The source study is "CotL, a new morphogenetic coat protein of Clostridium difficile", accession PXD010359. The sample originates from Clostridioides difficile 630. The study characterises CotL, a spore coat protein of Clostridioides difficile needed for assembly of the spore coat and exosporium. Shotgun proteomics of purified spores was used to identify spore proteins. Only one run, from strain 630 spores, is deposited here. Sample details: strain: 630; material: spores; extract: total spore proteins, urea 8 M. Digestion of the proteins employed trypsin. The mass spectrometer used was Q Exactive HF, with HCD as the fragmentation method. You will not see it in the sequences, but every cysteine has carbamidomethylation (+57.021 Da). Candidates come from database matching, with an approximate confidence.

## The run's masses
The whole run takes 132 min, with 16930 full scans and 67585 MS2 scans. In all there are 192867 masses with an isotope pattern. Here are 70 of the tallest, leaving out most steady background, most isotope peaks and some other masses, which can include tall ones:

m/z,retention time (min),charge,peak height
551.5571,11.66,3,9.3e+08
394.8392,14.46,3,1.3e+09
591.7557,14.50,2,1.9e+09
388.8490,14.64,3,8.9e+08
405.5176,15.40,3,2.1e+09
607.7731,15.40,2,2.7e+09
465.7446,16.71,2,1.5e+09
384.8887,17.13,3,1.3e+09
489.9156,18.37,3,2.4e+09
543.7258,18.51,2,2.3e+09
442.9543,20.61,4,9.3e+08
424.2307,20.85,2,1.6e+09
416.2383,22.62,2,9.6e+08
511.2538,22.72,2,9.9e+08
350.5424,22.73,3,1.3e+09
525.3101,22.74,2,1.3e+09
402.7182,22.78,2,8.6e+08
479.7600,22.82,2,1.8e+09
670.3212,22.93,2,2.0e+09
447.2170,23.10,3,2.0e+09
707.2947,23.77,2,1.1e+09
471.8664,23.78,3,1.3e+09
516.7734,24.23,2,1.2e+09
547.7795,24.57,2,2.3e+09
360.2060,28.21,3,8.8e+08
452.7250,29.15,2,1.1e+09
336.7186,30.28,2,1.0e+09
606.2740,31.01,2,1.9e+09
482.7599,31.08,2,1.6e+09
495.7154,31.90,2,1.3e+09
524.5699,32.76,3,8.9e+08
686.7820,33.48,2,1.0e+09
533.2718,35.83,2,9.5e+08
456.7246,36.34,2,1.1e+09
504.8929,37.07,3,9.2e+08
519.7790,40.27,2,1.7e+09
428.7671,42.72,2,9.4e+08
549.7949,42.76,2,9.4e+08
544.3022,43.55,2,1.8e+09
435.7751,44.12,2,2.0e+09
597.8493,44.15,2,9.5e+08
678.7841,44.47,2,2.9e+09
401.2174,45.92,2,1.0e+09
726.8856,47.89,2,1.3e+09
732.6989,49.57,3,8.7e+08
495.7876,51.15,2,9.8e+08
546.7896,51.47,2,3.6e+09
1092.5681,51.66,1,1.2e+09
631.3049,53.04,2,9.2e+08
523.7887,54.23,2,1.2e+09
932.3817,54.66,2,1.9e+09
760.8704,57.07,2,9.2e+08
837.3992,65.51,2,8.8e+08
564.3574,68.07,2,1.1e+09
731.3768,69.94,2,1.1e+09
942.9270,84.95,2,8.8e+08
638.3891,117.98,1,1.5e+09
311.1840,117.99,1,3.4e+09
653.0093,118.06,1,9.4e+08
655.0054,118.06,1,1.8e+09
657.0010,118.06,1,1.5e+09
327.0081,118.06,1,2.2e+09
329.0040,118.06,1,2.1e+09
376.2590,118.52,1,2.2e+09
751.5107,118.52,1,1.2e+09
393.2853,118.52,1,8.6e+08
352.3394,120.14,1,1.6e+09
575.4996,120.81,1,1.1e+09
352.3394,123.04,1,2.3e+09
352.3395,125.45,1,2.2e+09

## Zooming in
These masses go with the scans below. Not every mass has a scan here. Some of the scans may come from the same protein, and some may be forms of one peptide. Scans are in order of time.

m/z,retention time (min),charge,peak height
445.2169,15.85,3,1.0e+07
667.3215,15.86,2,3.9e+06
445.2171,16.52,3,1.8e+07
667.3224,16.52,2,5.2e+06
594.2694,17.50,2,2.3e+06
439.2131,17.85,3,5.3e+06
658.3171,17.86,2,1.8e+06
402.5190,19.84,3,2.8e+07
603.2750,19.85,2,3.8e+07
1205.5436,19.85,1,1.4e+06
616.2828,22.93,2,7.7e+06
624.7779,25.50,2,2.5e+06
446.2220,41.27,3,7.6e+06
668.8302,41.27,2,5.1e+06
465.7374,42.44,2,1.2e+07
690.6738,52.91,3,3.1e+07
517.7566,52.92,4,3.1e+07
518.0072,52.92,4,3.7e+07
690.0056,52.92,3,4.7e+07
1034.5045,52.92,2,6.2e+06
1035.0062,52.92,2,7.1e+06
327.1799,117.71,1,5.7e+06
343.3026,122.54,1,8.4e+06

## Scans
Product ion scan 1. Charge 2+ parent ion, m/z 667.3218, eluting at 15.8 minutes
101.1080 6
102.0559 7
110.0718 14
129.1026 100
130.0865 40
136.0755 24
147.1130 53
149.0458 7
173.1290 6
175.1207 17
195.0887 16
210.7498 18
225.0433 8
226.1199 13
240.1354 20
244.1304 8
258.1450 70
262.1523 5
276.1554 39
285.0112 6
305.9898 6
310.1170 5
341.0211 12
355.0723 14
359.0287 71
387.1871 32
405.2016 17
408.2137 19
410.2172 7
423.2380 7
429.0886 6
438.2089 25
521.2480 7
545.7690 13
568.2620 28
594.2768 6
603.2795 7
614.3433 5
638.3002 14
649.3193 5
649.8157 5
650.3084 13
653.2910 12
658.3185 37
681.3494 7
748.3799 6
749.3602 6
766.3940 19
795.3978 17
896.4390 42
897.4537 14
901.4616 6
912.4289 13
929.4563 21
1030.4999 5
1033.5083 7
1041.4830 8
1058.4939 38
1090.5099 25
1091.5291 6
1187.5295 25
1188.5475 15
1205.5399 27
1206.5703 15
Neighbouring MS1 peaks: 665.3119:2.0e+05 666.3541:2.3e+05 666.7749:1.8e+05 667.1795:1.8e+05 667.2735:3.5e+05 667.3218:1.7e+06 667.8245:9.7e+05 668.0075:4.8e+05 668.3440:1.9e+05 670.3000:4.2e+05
Candidate: KDGHTNLYEEK (prob. 99%)
Peak labels: 147.1130: y1, 276.1554: y2, 405.2016: y3, 568.2620: y4, 681.3494: y5, 795.3978: y6, 896.4390: y7, 1033.5083: y8, 1090.5099: y9, 545.7690: y9^2+, 1205.5399: y10, 603.2795: y10^2+, 244.1304: b2, 438.2089: b4, 653.2910: b6, 766.3940: b7, 929.4563: b8, 1058.4939: b9, 1187.5295: b10, 594.2768: b10^2+, 129.1026: y1-18, 130.0865: y1-17, 258.1450: y2-18, 387.1871: y3-18, 226.1199: b2-18, 521.2480: b5-18, 748.3799: b7-18, 749.3602: b7-17, 912.4289: b8-17, 1041.4830: b9-17, 101.1080: a1, 410.2172: a4, 901.4616: a8, 1030.4999: a9, 658.3185: precursor-18^2+, 195.0887: internal GH, 310.1170: internal DGH, 102.0559: E immonium, 110.0718: H immonium, 136.0755: Y immonium

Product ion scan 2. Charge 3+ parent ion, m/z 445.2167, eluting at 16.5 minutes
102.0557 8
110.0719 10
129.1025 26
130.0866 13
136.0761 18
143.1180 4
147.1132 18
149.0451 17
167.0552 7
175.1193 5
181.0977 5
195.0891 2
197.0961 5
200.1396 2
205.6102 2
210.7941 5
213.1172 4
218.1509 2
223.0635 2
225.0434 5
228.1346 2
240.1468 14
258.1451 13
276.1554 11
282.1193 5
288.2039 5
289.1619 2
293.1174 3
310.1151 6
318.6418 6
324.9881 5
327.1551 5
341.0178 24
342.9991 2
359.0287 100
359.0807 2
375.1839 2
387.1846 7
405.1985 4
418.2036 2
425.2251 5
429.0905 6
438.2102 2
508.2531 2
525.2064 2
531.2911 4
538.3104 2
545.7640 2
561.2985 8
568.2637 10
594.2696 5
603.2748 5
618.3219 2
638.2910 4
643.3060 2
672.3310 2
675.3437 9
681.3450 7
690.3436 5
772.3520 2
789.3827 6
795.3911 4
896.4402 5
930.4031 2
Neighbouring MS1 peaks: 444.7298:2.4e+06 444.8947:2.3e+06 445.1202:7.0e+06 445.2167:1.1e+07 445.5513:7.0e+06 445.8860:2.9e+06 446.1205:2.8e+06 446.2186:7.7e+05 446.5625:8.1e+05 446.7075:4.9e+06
The same neutral mass as scan 1, in a different charge state. Recurring here: that scan's y2, y3, y4, y5, y6, y7, y9^2+ and y10^2+.
Candidate: KDGHTNLYEEK (prob. 99%)
Peak labels: 147.1132: y1, 276.1554: y2, 405.1985: y3, 568.2637: y4, 681.3450: y5, 795.3911: y6, 896.4402: y7, 545.7640: y9^2+, 603.2748: y10^2+, 438.2102: b4, 327.1551: b6^2+, 594.2696: b10^2+, 129.1025: y1-18, 130.0866: y1-17, 258.1451: y2-18, 387.1846: y3-18, 508.2531: y8-18^2+, 318.6418: b6-17^2+, 375.1839: b7-17^2+, 310.1151: internal DGH, 102.0557: E immonium, 110.0719: H immonium, 136.0761: Y immonium

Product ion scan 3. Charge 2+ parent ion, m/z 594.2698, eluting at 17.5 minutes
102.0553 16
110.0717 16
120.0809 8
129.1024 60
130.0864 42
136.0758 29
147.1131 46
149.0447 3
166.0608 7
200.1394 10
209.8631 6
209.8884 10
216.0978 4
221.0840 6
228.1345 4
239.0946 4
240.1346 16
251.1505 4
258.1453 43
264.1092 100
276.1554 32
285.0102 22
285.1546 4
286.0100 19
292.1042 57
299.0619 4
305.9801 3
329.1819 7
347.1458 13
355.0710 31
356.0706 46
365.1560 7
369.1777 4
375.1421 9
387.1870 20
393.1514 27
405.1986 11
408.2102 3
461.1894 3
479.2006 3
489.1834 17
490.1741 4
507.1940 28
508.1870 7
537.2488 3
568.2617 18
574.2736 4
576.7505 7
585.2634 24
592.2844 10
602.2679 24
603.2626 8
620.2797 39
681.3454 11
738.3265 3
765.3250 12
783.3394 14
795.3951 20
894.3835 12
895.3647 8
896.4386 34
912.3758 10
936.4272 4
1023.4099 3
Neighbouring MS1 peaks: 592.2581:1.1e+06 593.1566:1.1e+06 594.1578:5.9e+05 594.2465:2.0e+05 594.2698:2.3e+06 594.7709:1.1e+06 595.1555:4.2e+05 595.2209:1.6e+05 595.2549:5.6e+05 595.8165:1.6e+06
Compared with scan 2, this peptide measures about 146.10 Da lighter. Shared peaks include that scan's y1, y2, y3, y4, y5, y6 and y7. Shifted by that mass: scan 2's b4 to 292.1042 (b3 here).
Candidate: D[Dehydrated]GHTNLYEEK (prob. 85%)
Peak labels: 147.1131: y1, 276.1554: y2, 405.1986: y3, 568.2617: y4, 681.3454: y5, 795.3951: y6, 896.4386: y7, 292.1042: b3, 393.1514: b4, 507.1940: b5, 620.2797: b6, 783.3394: b7, 129.1024: y1-18, 130.0864: y1-17, 258.1453: y2-18, 387.1870: y3-18, 537.2488: y9-17^2+, 375.1421: b4-18, 489.1834: b5-18, 602.2679: b6-18, 765.3250: b7-18, 895.3647: b8-17, 1023.4099: b9-18, 264.1092: a3, 365.1560: a4, 479.2006: a5, 592.2844: a6, 585.2634: precursor-18^2+, 200.1394: internal NL-28, 216.0978: internal TN, 228.1345: internal NL, 329.1819: internal TNL, 102.0553: E immonium, 110.0717: H immonium, 136.0758: Y immonium

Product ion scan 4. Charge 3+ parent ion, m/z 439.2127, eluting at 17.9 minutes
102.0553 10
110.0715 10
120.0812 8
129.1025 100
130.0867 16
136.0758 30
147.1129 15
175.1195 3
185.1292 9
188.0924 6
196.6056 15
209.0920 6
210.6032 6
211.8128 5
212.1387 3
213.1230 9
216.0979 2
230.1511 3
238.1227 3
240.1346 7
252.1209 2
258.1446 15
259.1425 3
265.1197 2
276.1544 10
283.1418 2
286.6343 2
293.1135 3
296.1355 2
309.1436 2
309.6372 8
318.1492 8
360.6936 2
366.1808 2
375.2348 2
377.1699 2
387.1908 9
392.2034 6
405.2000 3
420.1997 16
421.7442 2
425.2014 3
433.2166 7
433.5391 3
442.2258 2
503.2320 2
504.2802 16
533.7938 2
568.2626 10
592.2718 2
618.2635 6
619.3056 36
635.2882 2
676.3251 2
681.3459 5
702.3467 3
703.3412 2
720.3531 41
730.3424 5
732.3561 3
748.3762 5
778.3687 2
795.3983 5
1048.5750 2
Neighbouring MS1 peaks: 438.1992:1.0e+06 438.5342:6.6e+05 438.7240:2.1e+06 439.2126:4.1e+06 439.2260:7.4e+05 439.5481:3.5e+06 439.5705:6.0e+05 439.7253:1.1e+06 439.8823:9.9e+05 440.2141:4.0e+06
Relative to scan 2, this peptide measures about 18.01 Da lighter. The peaks in common include that scan's y1, y2, y3, y4, y5 and y6. Shifted by that mass, divided by the ion's charge: scan 2's b4 to 420.1997, b6^2+ to 318.1492.
Candidate: KD[Dehydrated]GHTNLYEEK (prob. 85%)
Peak labels: 147.1129: y1, 276.1544: y2, 405.2000: y3, 568.2626: y4, 681.3459: y5, 795.3983: y6, 283.1418: b3, 420.1997: b4, 210.6032: b4^2+, 635.2882: b6, 318.1492: b6^2+, 748.3762: b7, 129.1025: y1-18, 130.0867: y1-17, 258.1446: y2-18, 387.1908: y3-18, 778.3687: y6-17, 209.0920: b2-17, 503.2320: b5-18, 252.1209: b5-18^2+, 618.2635: b6-17, 309.1436: b6-18^2+, 309.6372: b6-17^2+, 366.1808: b7-17^2+, 392.2034: a4, 433.2166: precursor-18^3+, 433.5391: precursor-17^3+, 296.1355: internal GHT, 102.0553: E immonium, 110.0715: H immonium, 136.0758: Y immonium

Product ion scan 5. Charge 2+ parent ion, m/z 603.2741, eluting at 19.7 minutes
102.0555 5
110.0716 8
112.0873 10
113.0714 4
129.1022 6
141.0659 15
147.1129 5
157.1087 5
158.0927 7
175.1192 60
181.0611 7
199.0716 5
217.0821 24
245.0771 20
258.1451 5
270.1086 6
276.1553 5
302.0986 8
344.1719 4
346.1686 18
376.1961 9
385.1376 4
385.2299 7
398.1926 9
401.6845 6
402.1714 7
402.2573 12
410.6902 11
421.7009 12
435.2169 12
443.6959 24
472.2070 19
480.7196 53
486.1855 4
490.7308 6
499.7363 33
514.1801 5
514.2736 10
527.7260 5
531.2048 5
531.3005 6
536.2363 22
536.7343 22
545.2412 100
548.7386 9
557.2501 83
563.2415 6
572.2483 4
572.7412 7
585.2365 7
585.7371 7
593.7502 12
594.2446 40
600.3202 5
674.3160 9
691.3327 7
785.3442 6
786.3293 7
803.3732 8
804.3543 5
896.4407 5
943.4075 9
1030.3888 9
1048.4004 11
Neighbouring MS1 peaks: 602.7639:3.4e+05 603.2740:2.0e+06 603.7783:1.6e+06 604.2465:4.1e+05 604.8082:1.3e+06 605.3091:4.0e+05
Relative to scan 3, the neutral mass is about 18.01 Da heavier. The peaks in common include that scan's y1, y2 and y7.
Candidate: DGHTNLYEEK (prob. 60%)
Peak labels: 147.1129: y1, 276.1553: y2, 398.1926: y6^2+, 896.4407: y7, 129.1022: y1-18, 258.1451: y2-18, 102.0555: E immonium, 110.0716: H immonium

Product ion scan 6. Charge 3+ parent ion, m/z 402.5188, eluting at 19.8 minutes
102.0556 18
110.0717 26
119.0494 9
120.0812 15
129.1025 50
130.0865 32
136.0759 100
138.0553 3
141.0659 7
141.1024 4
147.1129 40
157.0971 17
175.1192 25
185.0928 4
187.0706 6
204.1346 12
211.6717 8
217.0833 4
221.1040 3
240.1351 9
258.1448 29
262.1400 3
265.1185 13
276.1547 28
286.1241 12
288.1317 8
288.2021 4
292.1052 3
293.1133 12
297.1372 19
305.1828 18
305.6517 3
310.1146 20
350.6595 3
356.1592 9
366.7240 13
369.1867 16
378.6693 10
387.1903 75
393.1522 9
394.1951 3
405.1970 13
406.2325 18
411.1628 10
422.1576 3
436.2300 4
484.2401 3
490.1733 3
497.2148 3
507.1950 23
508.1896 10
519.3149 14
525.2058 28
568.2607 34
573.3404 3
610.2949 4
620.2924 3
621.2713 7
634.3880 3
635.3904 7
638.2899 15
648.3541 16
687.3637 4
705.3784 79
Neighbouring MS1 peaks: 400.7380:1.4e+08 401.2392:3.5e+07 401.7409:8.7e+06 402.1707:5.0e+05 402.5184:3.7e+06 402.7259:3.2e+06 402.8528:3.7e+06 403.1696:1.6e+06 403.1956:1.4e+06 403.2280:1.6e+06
Against scan 3, this peptide measures about 18.01 Da heavier. The peaks in common include that scan's y1, y2, y3 and y4. Moved by the same mass: scan 3's b3 to 310.1146, b4 to 411.1628, b5 to 525.2058, b6 to 638.2899.
Candidate: DGHTNLYEEK (prob. 99%)
Peak labels: 147.1129: y1, 276.1547: y2, 405.1970: y3, 568.2607: y4, 310.1146: b3, 411.1628: b4, 525.2058: b5, 638.2899: b6, 129.1025: y1-18, 130.0865: y1-17, 258.1448: y2-18, 387.1903: y3-18, 292.1052: b3-18, 393.1522: b4-18, 507.1950: b5-18, 610.2949: a6, 265.1185: internal YE-28, 293.1133: internal YE, 422.1576: internal YEE, 102.0556: E immonium, 110.0717: H immonium, 136.0759: Y immonium

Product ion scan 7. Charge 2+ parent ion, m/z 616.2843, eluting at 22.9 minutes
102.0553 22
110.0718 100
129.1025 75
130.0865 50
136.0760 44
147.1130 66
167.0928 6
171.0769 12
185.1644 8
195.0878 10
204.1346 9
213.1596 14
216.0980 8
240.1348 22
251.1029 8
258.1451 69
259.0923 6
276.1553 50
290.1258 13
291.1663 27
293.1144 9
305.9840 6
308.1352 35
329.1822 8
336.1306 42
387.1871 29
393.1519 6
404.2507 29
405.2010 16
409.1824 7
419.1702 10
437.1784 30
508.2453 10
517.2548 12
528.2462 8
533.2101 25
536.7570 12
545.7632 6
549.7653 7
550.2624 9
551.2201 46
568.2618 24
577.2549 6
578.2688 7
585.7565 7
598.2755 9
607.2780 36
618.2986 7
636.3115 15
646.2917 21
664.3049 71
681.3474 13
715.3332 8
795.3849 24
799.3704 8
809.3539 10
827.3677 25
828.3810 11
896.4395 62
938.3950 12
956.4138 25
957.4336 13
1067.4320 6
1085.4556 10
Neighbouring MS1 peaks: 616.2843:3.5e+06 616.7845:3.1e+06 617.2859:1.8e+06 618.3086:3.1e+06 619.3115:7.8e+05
Relative to scan 6, the neutral mass is about 26.02 Da heavier. Shared peaks include that scan's y1, y2, y3 and y4. Shifted by that mass: scan 6's b3 to 336.1306, b4 to 437.1784, b5 to 551.2201, b6 to 664.3049.
Candidate: [Delta:H(2)C(2)]-DGHTNLYEEK (prob. 90%)
Peak labels: 147.1130: y1, 276.1553: y2, 405.2010: y3, 568.2618: y4, 681.3474: y5, 795.3849: y6, 896.4395: y7, 517.2548: y8^2+, 545.7632: y9^2+, 336.1306: b3, 437.1784: b4, 551.2201: b5, 664.3049: b6, 827.3677: b7, 956.4138: b8, 1085.4556: b9, 129.1025: y1-18, 130.0865: y1-17, 258.1451: y2-18, 387.1871: y3-18, 508.2453: y8-18^2+, 536.7570: y9-18^2+, 419.1702: b4-18, 533.2101: b5-18, 646.2917: b6-18, 809.3539: b7-18, 938.3950: b8-18, 171.0769: a2, 308.1352: a3, 409.1824: a4, 636.3115: a6, 799.3704: a7, 607.2780: precursor-18^2+, 167.0928: internal GH-28, 195.0878: internal GH, 216.0980: internal TN, 259.0923: internal EE, 293.1144: internal YE, 329.1822: internal TNL, 102.0553: E immonium, 110.0718: H immonium, 136.0760: Y immonium

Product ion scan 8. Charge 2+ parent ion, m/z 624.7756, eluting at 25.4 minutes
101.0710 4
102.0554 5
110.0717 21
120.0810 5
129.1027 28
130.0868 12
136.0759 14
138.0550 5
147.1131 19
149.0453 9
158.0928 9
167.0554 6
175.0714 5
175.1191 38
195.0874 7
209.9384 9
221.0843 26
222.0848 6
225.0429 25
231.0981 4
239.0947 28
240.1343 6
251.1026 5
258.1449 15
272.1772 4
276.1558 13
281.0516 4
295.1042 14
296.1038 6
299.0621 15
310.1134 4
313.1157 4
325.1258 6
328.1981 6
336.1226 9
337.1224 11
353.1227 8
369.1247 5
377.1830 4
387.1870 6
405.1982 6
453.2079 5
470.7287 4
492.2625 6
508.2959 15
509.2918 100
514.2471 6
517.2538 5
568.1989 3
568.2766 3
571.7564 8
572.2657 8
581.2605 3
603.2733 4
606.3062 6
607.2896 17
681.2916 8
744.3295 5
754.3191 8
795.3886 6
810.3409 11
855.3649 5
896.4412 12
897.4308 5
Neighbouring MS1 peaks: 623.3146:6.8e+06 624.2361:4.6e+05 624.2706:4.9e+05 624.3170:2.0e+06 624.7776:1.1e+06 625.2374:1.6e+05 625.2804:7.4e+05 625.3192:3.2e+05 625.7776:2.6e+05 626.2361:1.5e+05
Relative to scan 6, this peptide measures about 43.00 Da heavier. Shared peaks include that scan's y1, y2 and y3. Moved by the same mass: that scan's b3 to 353.1227, b6 to 681.2916.
Candidate: [Carbamyl]-DGHTNLYEEK (prob. 80%)
Peak labels: 147.1131: y1, 276.1558: y2, 405.1982: y3, 795.3886: y6, 896.4412: y7, 517.2538: y8^2+, 353.1227: b3, 681.2916: b6, 129.1027: y1-18, 130.0868: y1-17, 258.1449: y2-18, 387.1870: y3-18, 325.1258: a3, 102.0554: E immonium, 110.0717: H immonium, 136.0759: Y immonium

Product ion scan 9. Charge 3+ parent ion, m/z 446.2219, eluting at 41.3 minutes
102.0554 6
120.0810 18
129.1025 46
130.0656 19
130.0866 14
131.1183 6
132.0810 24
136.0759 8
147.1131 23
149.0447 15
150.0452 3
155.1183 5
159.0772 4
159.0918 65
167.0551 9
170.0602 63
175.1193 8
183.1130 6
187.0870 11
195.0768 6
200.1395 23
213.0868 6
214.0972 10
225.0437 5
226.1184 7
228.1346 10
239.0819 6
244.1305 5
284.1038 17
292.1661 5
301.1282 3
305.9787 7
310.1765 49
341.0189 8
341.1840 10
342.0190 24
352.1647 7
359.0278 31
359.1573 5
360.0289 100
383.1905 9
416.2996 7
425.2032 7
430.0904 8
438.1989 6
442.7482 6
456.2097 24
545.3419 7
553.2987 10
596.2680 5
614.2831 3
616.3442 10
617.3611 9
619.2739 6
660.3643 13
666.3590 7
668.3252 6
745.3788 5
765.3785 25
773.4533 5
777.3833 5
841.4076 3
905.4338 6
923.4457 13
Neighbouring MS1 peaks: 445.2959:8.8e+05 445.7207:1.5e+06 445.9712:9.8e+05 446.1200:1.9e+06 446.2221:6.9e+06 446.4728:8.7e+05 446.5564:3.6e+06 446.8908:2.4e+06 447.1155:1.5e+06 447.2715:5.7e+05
Candidate: WNLGTPDKDYK (prob. 99%)
Peak labels: 147.1131: y1, 310.1765: y2, 425.2032: y3, 553.2987: y4, 668.3252: y5, 765.3785: y6, 383.1905: y6^2+, 923.4457: y8, 301.1282: b2, 129.1025: y1-18, 130.0866: y1-17, 292.1661: y2-18, 905.4338: y8-18, 284.1038: b2-17, 341.1840: internal PDK, 359.1573: internal DKD, 456.2097: internal PDKD, 619.2739: internal PDKDY, 136.0759: Y immonium, 159.0918: W immonium

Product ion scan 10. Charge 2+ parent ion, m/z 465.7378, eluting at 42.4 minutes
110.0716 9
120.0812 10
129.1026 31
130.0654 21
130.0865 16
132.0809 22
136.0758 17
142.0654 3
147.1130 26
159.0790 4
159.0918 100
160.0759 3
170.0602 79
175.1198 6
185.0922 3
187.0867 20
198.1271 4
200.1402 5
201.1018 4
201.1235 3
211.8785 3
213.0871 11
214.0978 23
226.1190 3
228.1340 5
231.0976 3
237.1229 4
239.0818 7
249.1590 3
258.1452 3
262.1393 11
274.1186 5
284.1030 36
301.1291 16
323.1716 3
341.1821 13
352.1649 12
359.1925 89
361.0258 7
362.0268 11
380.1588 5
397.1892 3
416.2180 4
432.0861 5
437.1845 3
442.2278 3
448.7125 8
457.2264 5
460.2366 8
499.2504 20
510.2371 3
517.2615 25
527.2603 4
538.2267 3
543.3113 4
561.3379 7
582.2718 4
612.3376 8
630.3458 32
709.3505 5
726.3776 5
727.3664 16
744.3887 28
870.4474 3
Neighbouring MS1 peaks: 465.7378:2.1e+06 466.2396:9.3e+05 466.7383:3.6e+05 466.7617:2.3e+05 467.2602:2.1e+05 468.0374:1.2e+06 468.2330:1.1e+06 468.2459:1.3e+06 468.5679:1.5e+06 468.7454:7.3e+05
Compared with scan 9, the neutral mass is about 406.18 Da lighter. The peaks in common include scan 9's b2 and y1. Moved by the same mass: scan 9's y5 to 262.1393 (y2 here), y6 to 359.1925 (y3 here), y8 to 517.2615 (y5 here).
Candidate: WNLGTPDK (prob. 99%)
Peak labels: 147.1130: y1, 262.1393: y2, 359.1925: y3, 460.2366: y4, 517.2615: y5, 630.3458: y6, 744.3887: y7, 301.1291: b2, 129.1026: y1-18, 130.0865: y1-17, 341.1821: y3-18, 442.2278: y4-18, 499.2504: y5-18, 612.3376: y6-18, 726.3776: y7-18, 727.3664: y7-17, 284.1030: b2-17, 397.1892: b3-17, 457.2264: precursor-17^2+, 185.0922: internal PD-28, 200.1402: internal NL-28, 213.0871: internal PD, 228.1340: internal NL, 159.0918: W immonium

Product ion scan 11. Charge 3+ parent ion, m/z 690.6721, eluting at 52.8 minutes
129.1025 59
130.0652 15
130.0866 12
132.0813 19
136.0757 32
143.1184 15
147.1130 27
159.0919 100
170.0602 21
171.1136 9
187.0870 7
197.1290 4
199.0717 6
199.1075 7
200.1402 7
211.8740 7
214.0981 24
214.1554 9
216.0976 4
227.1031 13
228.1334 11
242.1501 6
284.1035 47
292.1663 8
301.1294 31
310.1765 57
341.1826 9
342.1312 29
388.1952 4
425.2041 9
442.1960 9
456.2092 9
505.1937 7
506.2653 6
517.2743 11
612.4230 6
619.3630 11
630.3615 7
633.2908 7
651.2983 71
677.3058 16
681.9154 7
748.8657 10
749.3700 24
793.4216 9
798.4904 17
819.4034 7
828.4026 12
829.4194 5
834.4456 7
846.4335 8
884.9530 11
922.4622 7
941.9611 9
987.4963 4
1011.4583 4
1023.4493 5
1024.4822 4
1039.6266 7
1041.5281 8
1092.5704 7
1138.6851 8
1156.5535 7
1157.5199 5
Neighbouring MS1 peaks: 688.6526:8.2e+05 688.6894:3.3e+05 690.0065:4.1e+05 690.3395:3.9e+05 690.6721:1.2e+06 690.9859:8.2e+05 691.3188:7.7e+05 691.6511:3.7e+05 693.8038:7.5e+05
Candidate: WNLGTPDKDYKVPEDYK via the M+2 peak (prob. 99%)
Peak labels: 147.1130: y1, 310.1765: y2, 425.2041: y3, 651.2983: y5, 1041.5281: y8, 1156.5535: y9, 748.8657: y12^2+, 301.1294: b2, 129.1025: y1-18, 130.0866: y1-17, 292.1663: y2-18, 633.2908: y5-18, 284.1035: b2-17, 749.3700: b13-17^2+, 143.1184: internal LG-28, 171.1136: internal LG, 197.1290: internal VP, 199.1075: internal TP, 200.1402: internal NL-28, 227.1031: internal PE, 228.1334: internal NL, 341.1826: internal PDK, 342.1312: internal PED, 456.2092: internal PDKD, 505.1937: internal PEDY, 506.2653: internal DYKV, 136.0757: Y immonium, 159.0919: W immonium

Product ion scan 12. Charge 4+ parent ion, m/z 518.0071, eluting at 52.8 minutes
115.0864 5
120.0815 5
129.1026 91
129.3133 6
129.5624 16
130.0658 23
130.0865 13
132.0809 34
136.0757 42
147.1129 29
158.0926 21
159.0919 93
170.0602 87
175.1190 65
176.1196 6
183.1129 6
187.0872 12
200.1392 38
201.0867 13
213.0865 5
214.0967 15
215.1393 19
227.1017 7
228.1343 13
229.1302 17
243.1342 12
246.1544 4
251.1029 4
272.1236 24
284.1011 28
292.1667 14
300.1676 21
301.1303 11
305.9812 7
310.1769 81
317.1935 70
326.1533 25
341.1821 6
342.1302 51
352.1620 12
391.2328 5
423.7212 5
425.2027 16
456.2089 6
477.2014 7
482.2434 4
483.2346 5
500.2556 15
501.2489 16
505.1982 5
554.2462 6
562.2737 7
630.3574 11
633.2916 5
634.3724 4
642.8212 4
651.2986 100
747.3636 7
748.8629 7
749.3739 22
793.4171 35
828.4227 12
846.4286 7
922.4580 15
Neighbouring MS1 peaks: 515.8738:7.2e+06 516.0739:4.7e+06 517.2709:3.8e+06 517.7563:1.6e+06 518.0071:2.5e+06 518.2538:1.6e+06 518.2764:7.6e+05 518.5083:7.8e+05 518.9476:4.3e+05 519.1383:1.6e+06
Candidate: WNLGTPDKDYKVPEDYK via the M+1 peak (prob. 99%)
Peak labels: 147.1129: y1, 310.1769: y2, 425.2027: y3, 554.2462: y4, 651.2986: y5, 326.1533: y5^2+, 642.8212: y10^2+, 748.8629: y12^2+, 301.1303: b2, 129.1026: y1-18, 130.0865: y1-17, 292.1667: y2-18, 633.2916: y5-18, 284.1011: b2-17, 749.3739: b13-17^2+, 341.1821: internal PDK, 342.1302: internal PED, 391.2328: internal YKV, 456.2089: internal PDKD, 747.3636: internal PDKDYK, 136.0757: Y immonium, 159.0919: W immonium

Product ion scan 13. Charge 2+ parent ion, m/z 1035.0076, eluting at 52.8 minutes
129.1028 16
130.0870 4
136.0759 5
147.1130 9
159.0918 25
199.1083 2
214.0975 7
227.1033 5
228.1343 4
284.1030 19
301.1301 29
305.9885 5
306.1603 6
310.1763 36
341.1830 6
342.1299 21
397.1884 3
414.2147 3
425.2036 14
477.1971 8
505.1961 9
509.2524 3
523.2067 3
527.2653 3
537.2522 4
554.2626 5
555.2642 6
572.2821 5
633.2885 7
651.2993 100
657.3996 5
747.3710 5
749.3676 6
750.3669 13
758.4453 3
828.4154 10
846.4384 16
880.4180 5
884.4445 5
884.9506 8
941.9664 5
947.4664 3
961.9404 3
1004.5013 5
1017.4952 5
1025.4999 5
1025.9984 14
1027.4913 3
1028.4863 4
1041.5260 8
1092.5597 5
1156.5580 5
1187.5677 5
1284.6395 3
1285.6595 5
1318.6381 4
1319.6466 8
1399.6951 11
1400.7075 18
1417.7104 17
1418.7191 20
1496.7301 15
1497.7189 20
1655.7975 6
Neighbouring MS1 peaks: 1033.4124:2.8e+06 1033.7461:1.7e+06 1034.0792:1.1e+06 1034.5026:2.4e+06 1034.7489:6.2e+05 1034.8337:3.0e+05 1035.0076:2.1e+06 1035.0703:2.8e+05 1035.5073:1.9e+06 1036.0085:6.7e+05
Candidate: WNLGTPDKDYKVPEDYK via the M+1 peak (prob. 99%)
Peak labels: 147.1130: y1, 310.1763: y2, 425.2036: y3, 651.2993: y5, 750.3669: y6, 1041.5260: y8, 1156.5580: y9, 1284.6395: y10, 1496.7301: y12, 884.4445: y15^2+, 301.1301: b2, 414.2147: b3, 572.2821: b5, 1027.4913: b9, 1318.6381: b11, 1417.7104: b12, 129.1028: y1-18, 130.0870: y1-17, 633.2885: y5-18, 284.1030: b2-17, 397.1884: b3-17, 749.3676: b13-17^2+, 1025.4999: precursor-18^2+, 1025.9984: precursor-17^2+, 199.1083: internal TP, 227.1033: internal PE, 228.1343: internal NL, 341.1830: internal PDK, 342.1299: internal PED, 505.1961: internal PEDY, 747.3710: internal PDKDYK, 136.0759: Y immonium, 159.0918: W immonium, 884.9506: y15^2+ isotope, 1028.4863: b9 isotope, 1319.6466: b11 isotope, 1418.7191: b12 isotope

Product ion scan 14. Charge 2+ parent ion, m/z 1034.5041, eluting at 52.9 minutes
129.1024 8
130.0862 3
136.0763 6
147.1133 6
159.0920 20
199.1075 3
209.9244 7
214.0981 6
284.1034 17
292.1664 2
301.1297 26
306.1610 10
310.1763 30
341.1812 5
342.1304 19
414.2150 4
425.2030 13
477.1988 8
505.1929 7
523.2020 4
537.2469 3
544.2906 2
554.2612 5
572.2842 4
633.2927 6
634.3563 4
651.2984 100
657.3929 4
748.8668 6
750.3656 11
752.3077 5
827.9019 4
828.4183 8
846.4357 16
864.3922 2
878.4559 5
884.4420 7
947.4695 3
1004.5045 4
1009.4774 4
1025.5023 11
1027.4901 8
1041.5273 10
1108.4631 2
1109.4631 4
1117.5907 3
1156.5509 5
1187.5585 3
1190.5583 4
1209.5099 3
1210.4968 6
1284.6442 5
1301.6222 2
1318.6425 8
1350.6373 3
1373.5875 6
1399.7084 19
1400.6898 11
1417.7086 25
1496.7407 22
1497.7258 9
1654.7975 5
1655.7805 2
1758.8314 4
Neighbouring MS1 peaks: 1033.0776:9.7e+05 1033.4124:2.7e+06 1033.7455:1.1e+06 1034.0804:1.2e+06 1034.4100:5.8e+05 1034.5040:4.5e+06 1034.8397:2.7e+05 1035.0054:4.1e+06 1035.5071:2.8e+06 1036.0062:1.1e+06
Against scan 9, this peptide measures about 731.35 Da heavier. The peaks in common include that scan's b2, y1, y2 and y3. Moved by the same mass, divided by the ion's charge: scan 9's y4 to 1284.6442 (y10 here), y6 to 1496.7407 (y12 here), y6^2+ to 748.8668 (y12^2+ here), y8 to 1654.7975 (y14 here).
Candidate: WNLGTPDKDYKVPEDYK (prob. 99%)
Peak labels: 147.1133: y1, 310.1763: y2, 425.2030: y3, 651.2984: y5, 750.3656: y6, 878.4559: y7, 1041.5273: y8, 1156.5509: y9, 1284.6442: y10, 1496.7407: y12, 748.8668: y12^2+, 1654.7975: y14, 827.9019: y14^2+, 884.4420: y15^2+, 301.1297: b2, 414.2150: b3, 572.2842: b5, 1027.4901: b9, 1190.5583: b10, 1318.6425: b11, 1417.7086: b12, 1758.8314: b15, 129.1024: y1-18, 130.0862: y1-17, 292.1664: y2-18, 633.2927: y5-18, 284.1034: b2-17, 1009.4774: b9-18, 1301.6222: b11-17, 1399.7084: b12-18, 1400.6898: b12-17, 1497.7258: b13-17, 544.2906: a5, 1025.5023: precursor-18^2+, 199.1075: internal TP, 341.1812: internal PDK, 342.1304: internal PED, 505.1929: internal PEDY, 136.0763: Y immonium, 159.0920: W immonium

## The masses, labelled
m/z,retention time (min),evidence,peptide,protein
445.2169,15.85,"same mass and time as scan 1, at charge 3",KDGHTNLYEEK,Nitroreductase-family protein (Q18AY4)
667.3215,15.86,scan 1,KDGHTNLYEEK,Nitroreductase-family protein (Q18AY4)
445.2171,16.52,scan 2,KDGHTNLYEEK,Nitroreductase-family protein (Q18AY4)
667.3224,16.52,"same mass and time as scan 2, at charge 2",KDGHTNLYEEK,Nitroreductase-family protein (Q18AY4)
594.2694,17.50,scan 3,D[Dehydrated]GHTNLYEEK,Nitroreductase-family protein (Q18AY4)
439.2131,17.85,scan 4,KD[Dehydrated]GHTNLYEEK,Nitroreductase-family protein (Q18AY4)
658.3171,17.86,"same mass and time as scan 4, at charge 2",KD[Dehydrated]GHTNLYEEK,Nitroreductase-family protein (Q18AY4)
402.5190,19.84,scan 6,DGHTNLYEEK,Nitroreductase-family protein (Q18AY4)
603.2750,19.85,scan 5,DGHTNLYEEK (uncertain),"Nitroreductase-family protein (Q18AY4), if the peptide is right"
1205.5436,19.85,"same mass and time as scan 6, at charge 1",DGHTNLYEEK,Nitroreductase-family protein (Q18AY4)
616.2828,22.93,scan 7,[Delta:H(2)C(2)]-DGHTNLYEEK,Nitroreductase-family protein (Q18AY4)
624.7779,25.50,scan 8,[Carbamyl]-DGHTNLYEEK (uncertain),"Nitroreductase-family protein (Q18AY4), if the peptide is right"
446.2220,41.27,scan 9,WNLGTPDKDYK,Nitroreductase-family protein (Q18AY4)
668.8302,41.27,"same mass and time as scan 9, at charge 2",WNLGTPDKDYK,Nitroreductase-family protein (Q18AY4)
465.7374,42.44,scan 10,WNLGTPDK,Nitroreductase-family protein (Q18AY4)
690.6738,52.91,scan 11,WNLGTPDKDYKVPEDYK via the M+2 peak,Nitroreductase-family protein (Q18AY4)
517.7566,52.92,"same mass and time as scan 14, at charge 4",WNLGTPDKDYKVPEDYK,Nitroreductase-family protein (Q18AY4)
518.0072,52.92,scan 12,WNLGTPDKDYKVPEDYK via the M+1 peak,Nitroreductase-family protein (Q18AY4)
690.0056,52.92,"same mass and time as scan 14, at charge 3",WNLGTPDKDYKVPEDYK,Nitroreductase-family protein (Q18AY4)
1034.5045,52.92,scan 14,WNLGTPDKDYKVPEDYK,Nitroreductase-family protein (Q18AY4)
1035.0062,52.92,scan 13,WNLGTPDKDYKVPEDYK via the M+1 peak,Nitroreductase-family protein (Q18AY4)
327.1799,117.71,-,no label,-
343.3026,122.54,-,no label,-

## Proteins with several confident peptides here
- Scans 1, 2, 3, 4, 6, 7, 9, 10, 11, 12, 13 and 14: 5 peptides of Nitroreductase-family protein (CD630_11250, Q18AY4). These scans cover residues 233-243 and 266-282 of its 289 residues. Scans 5 and 8 may belong here too.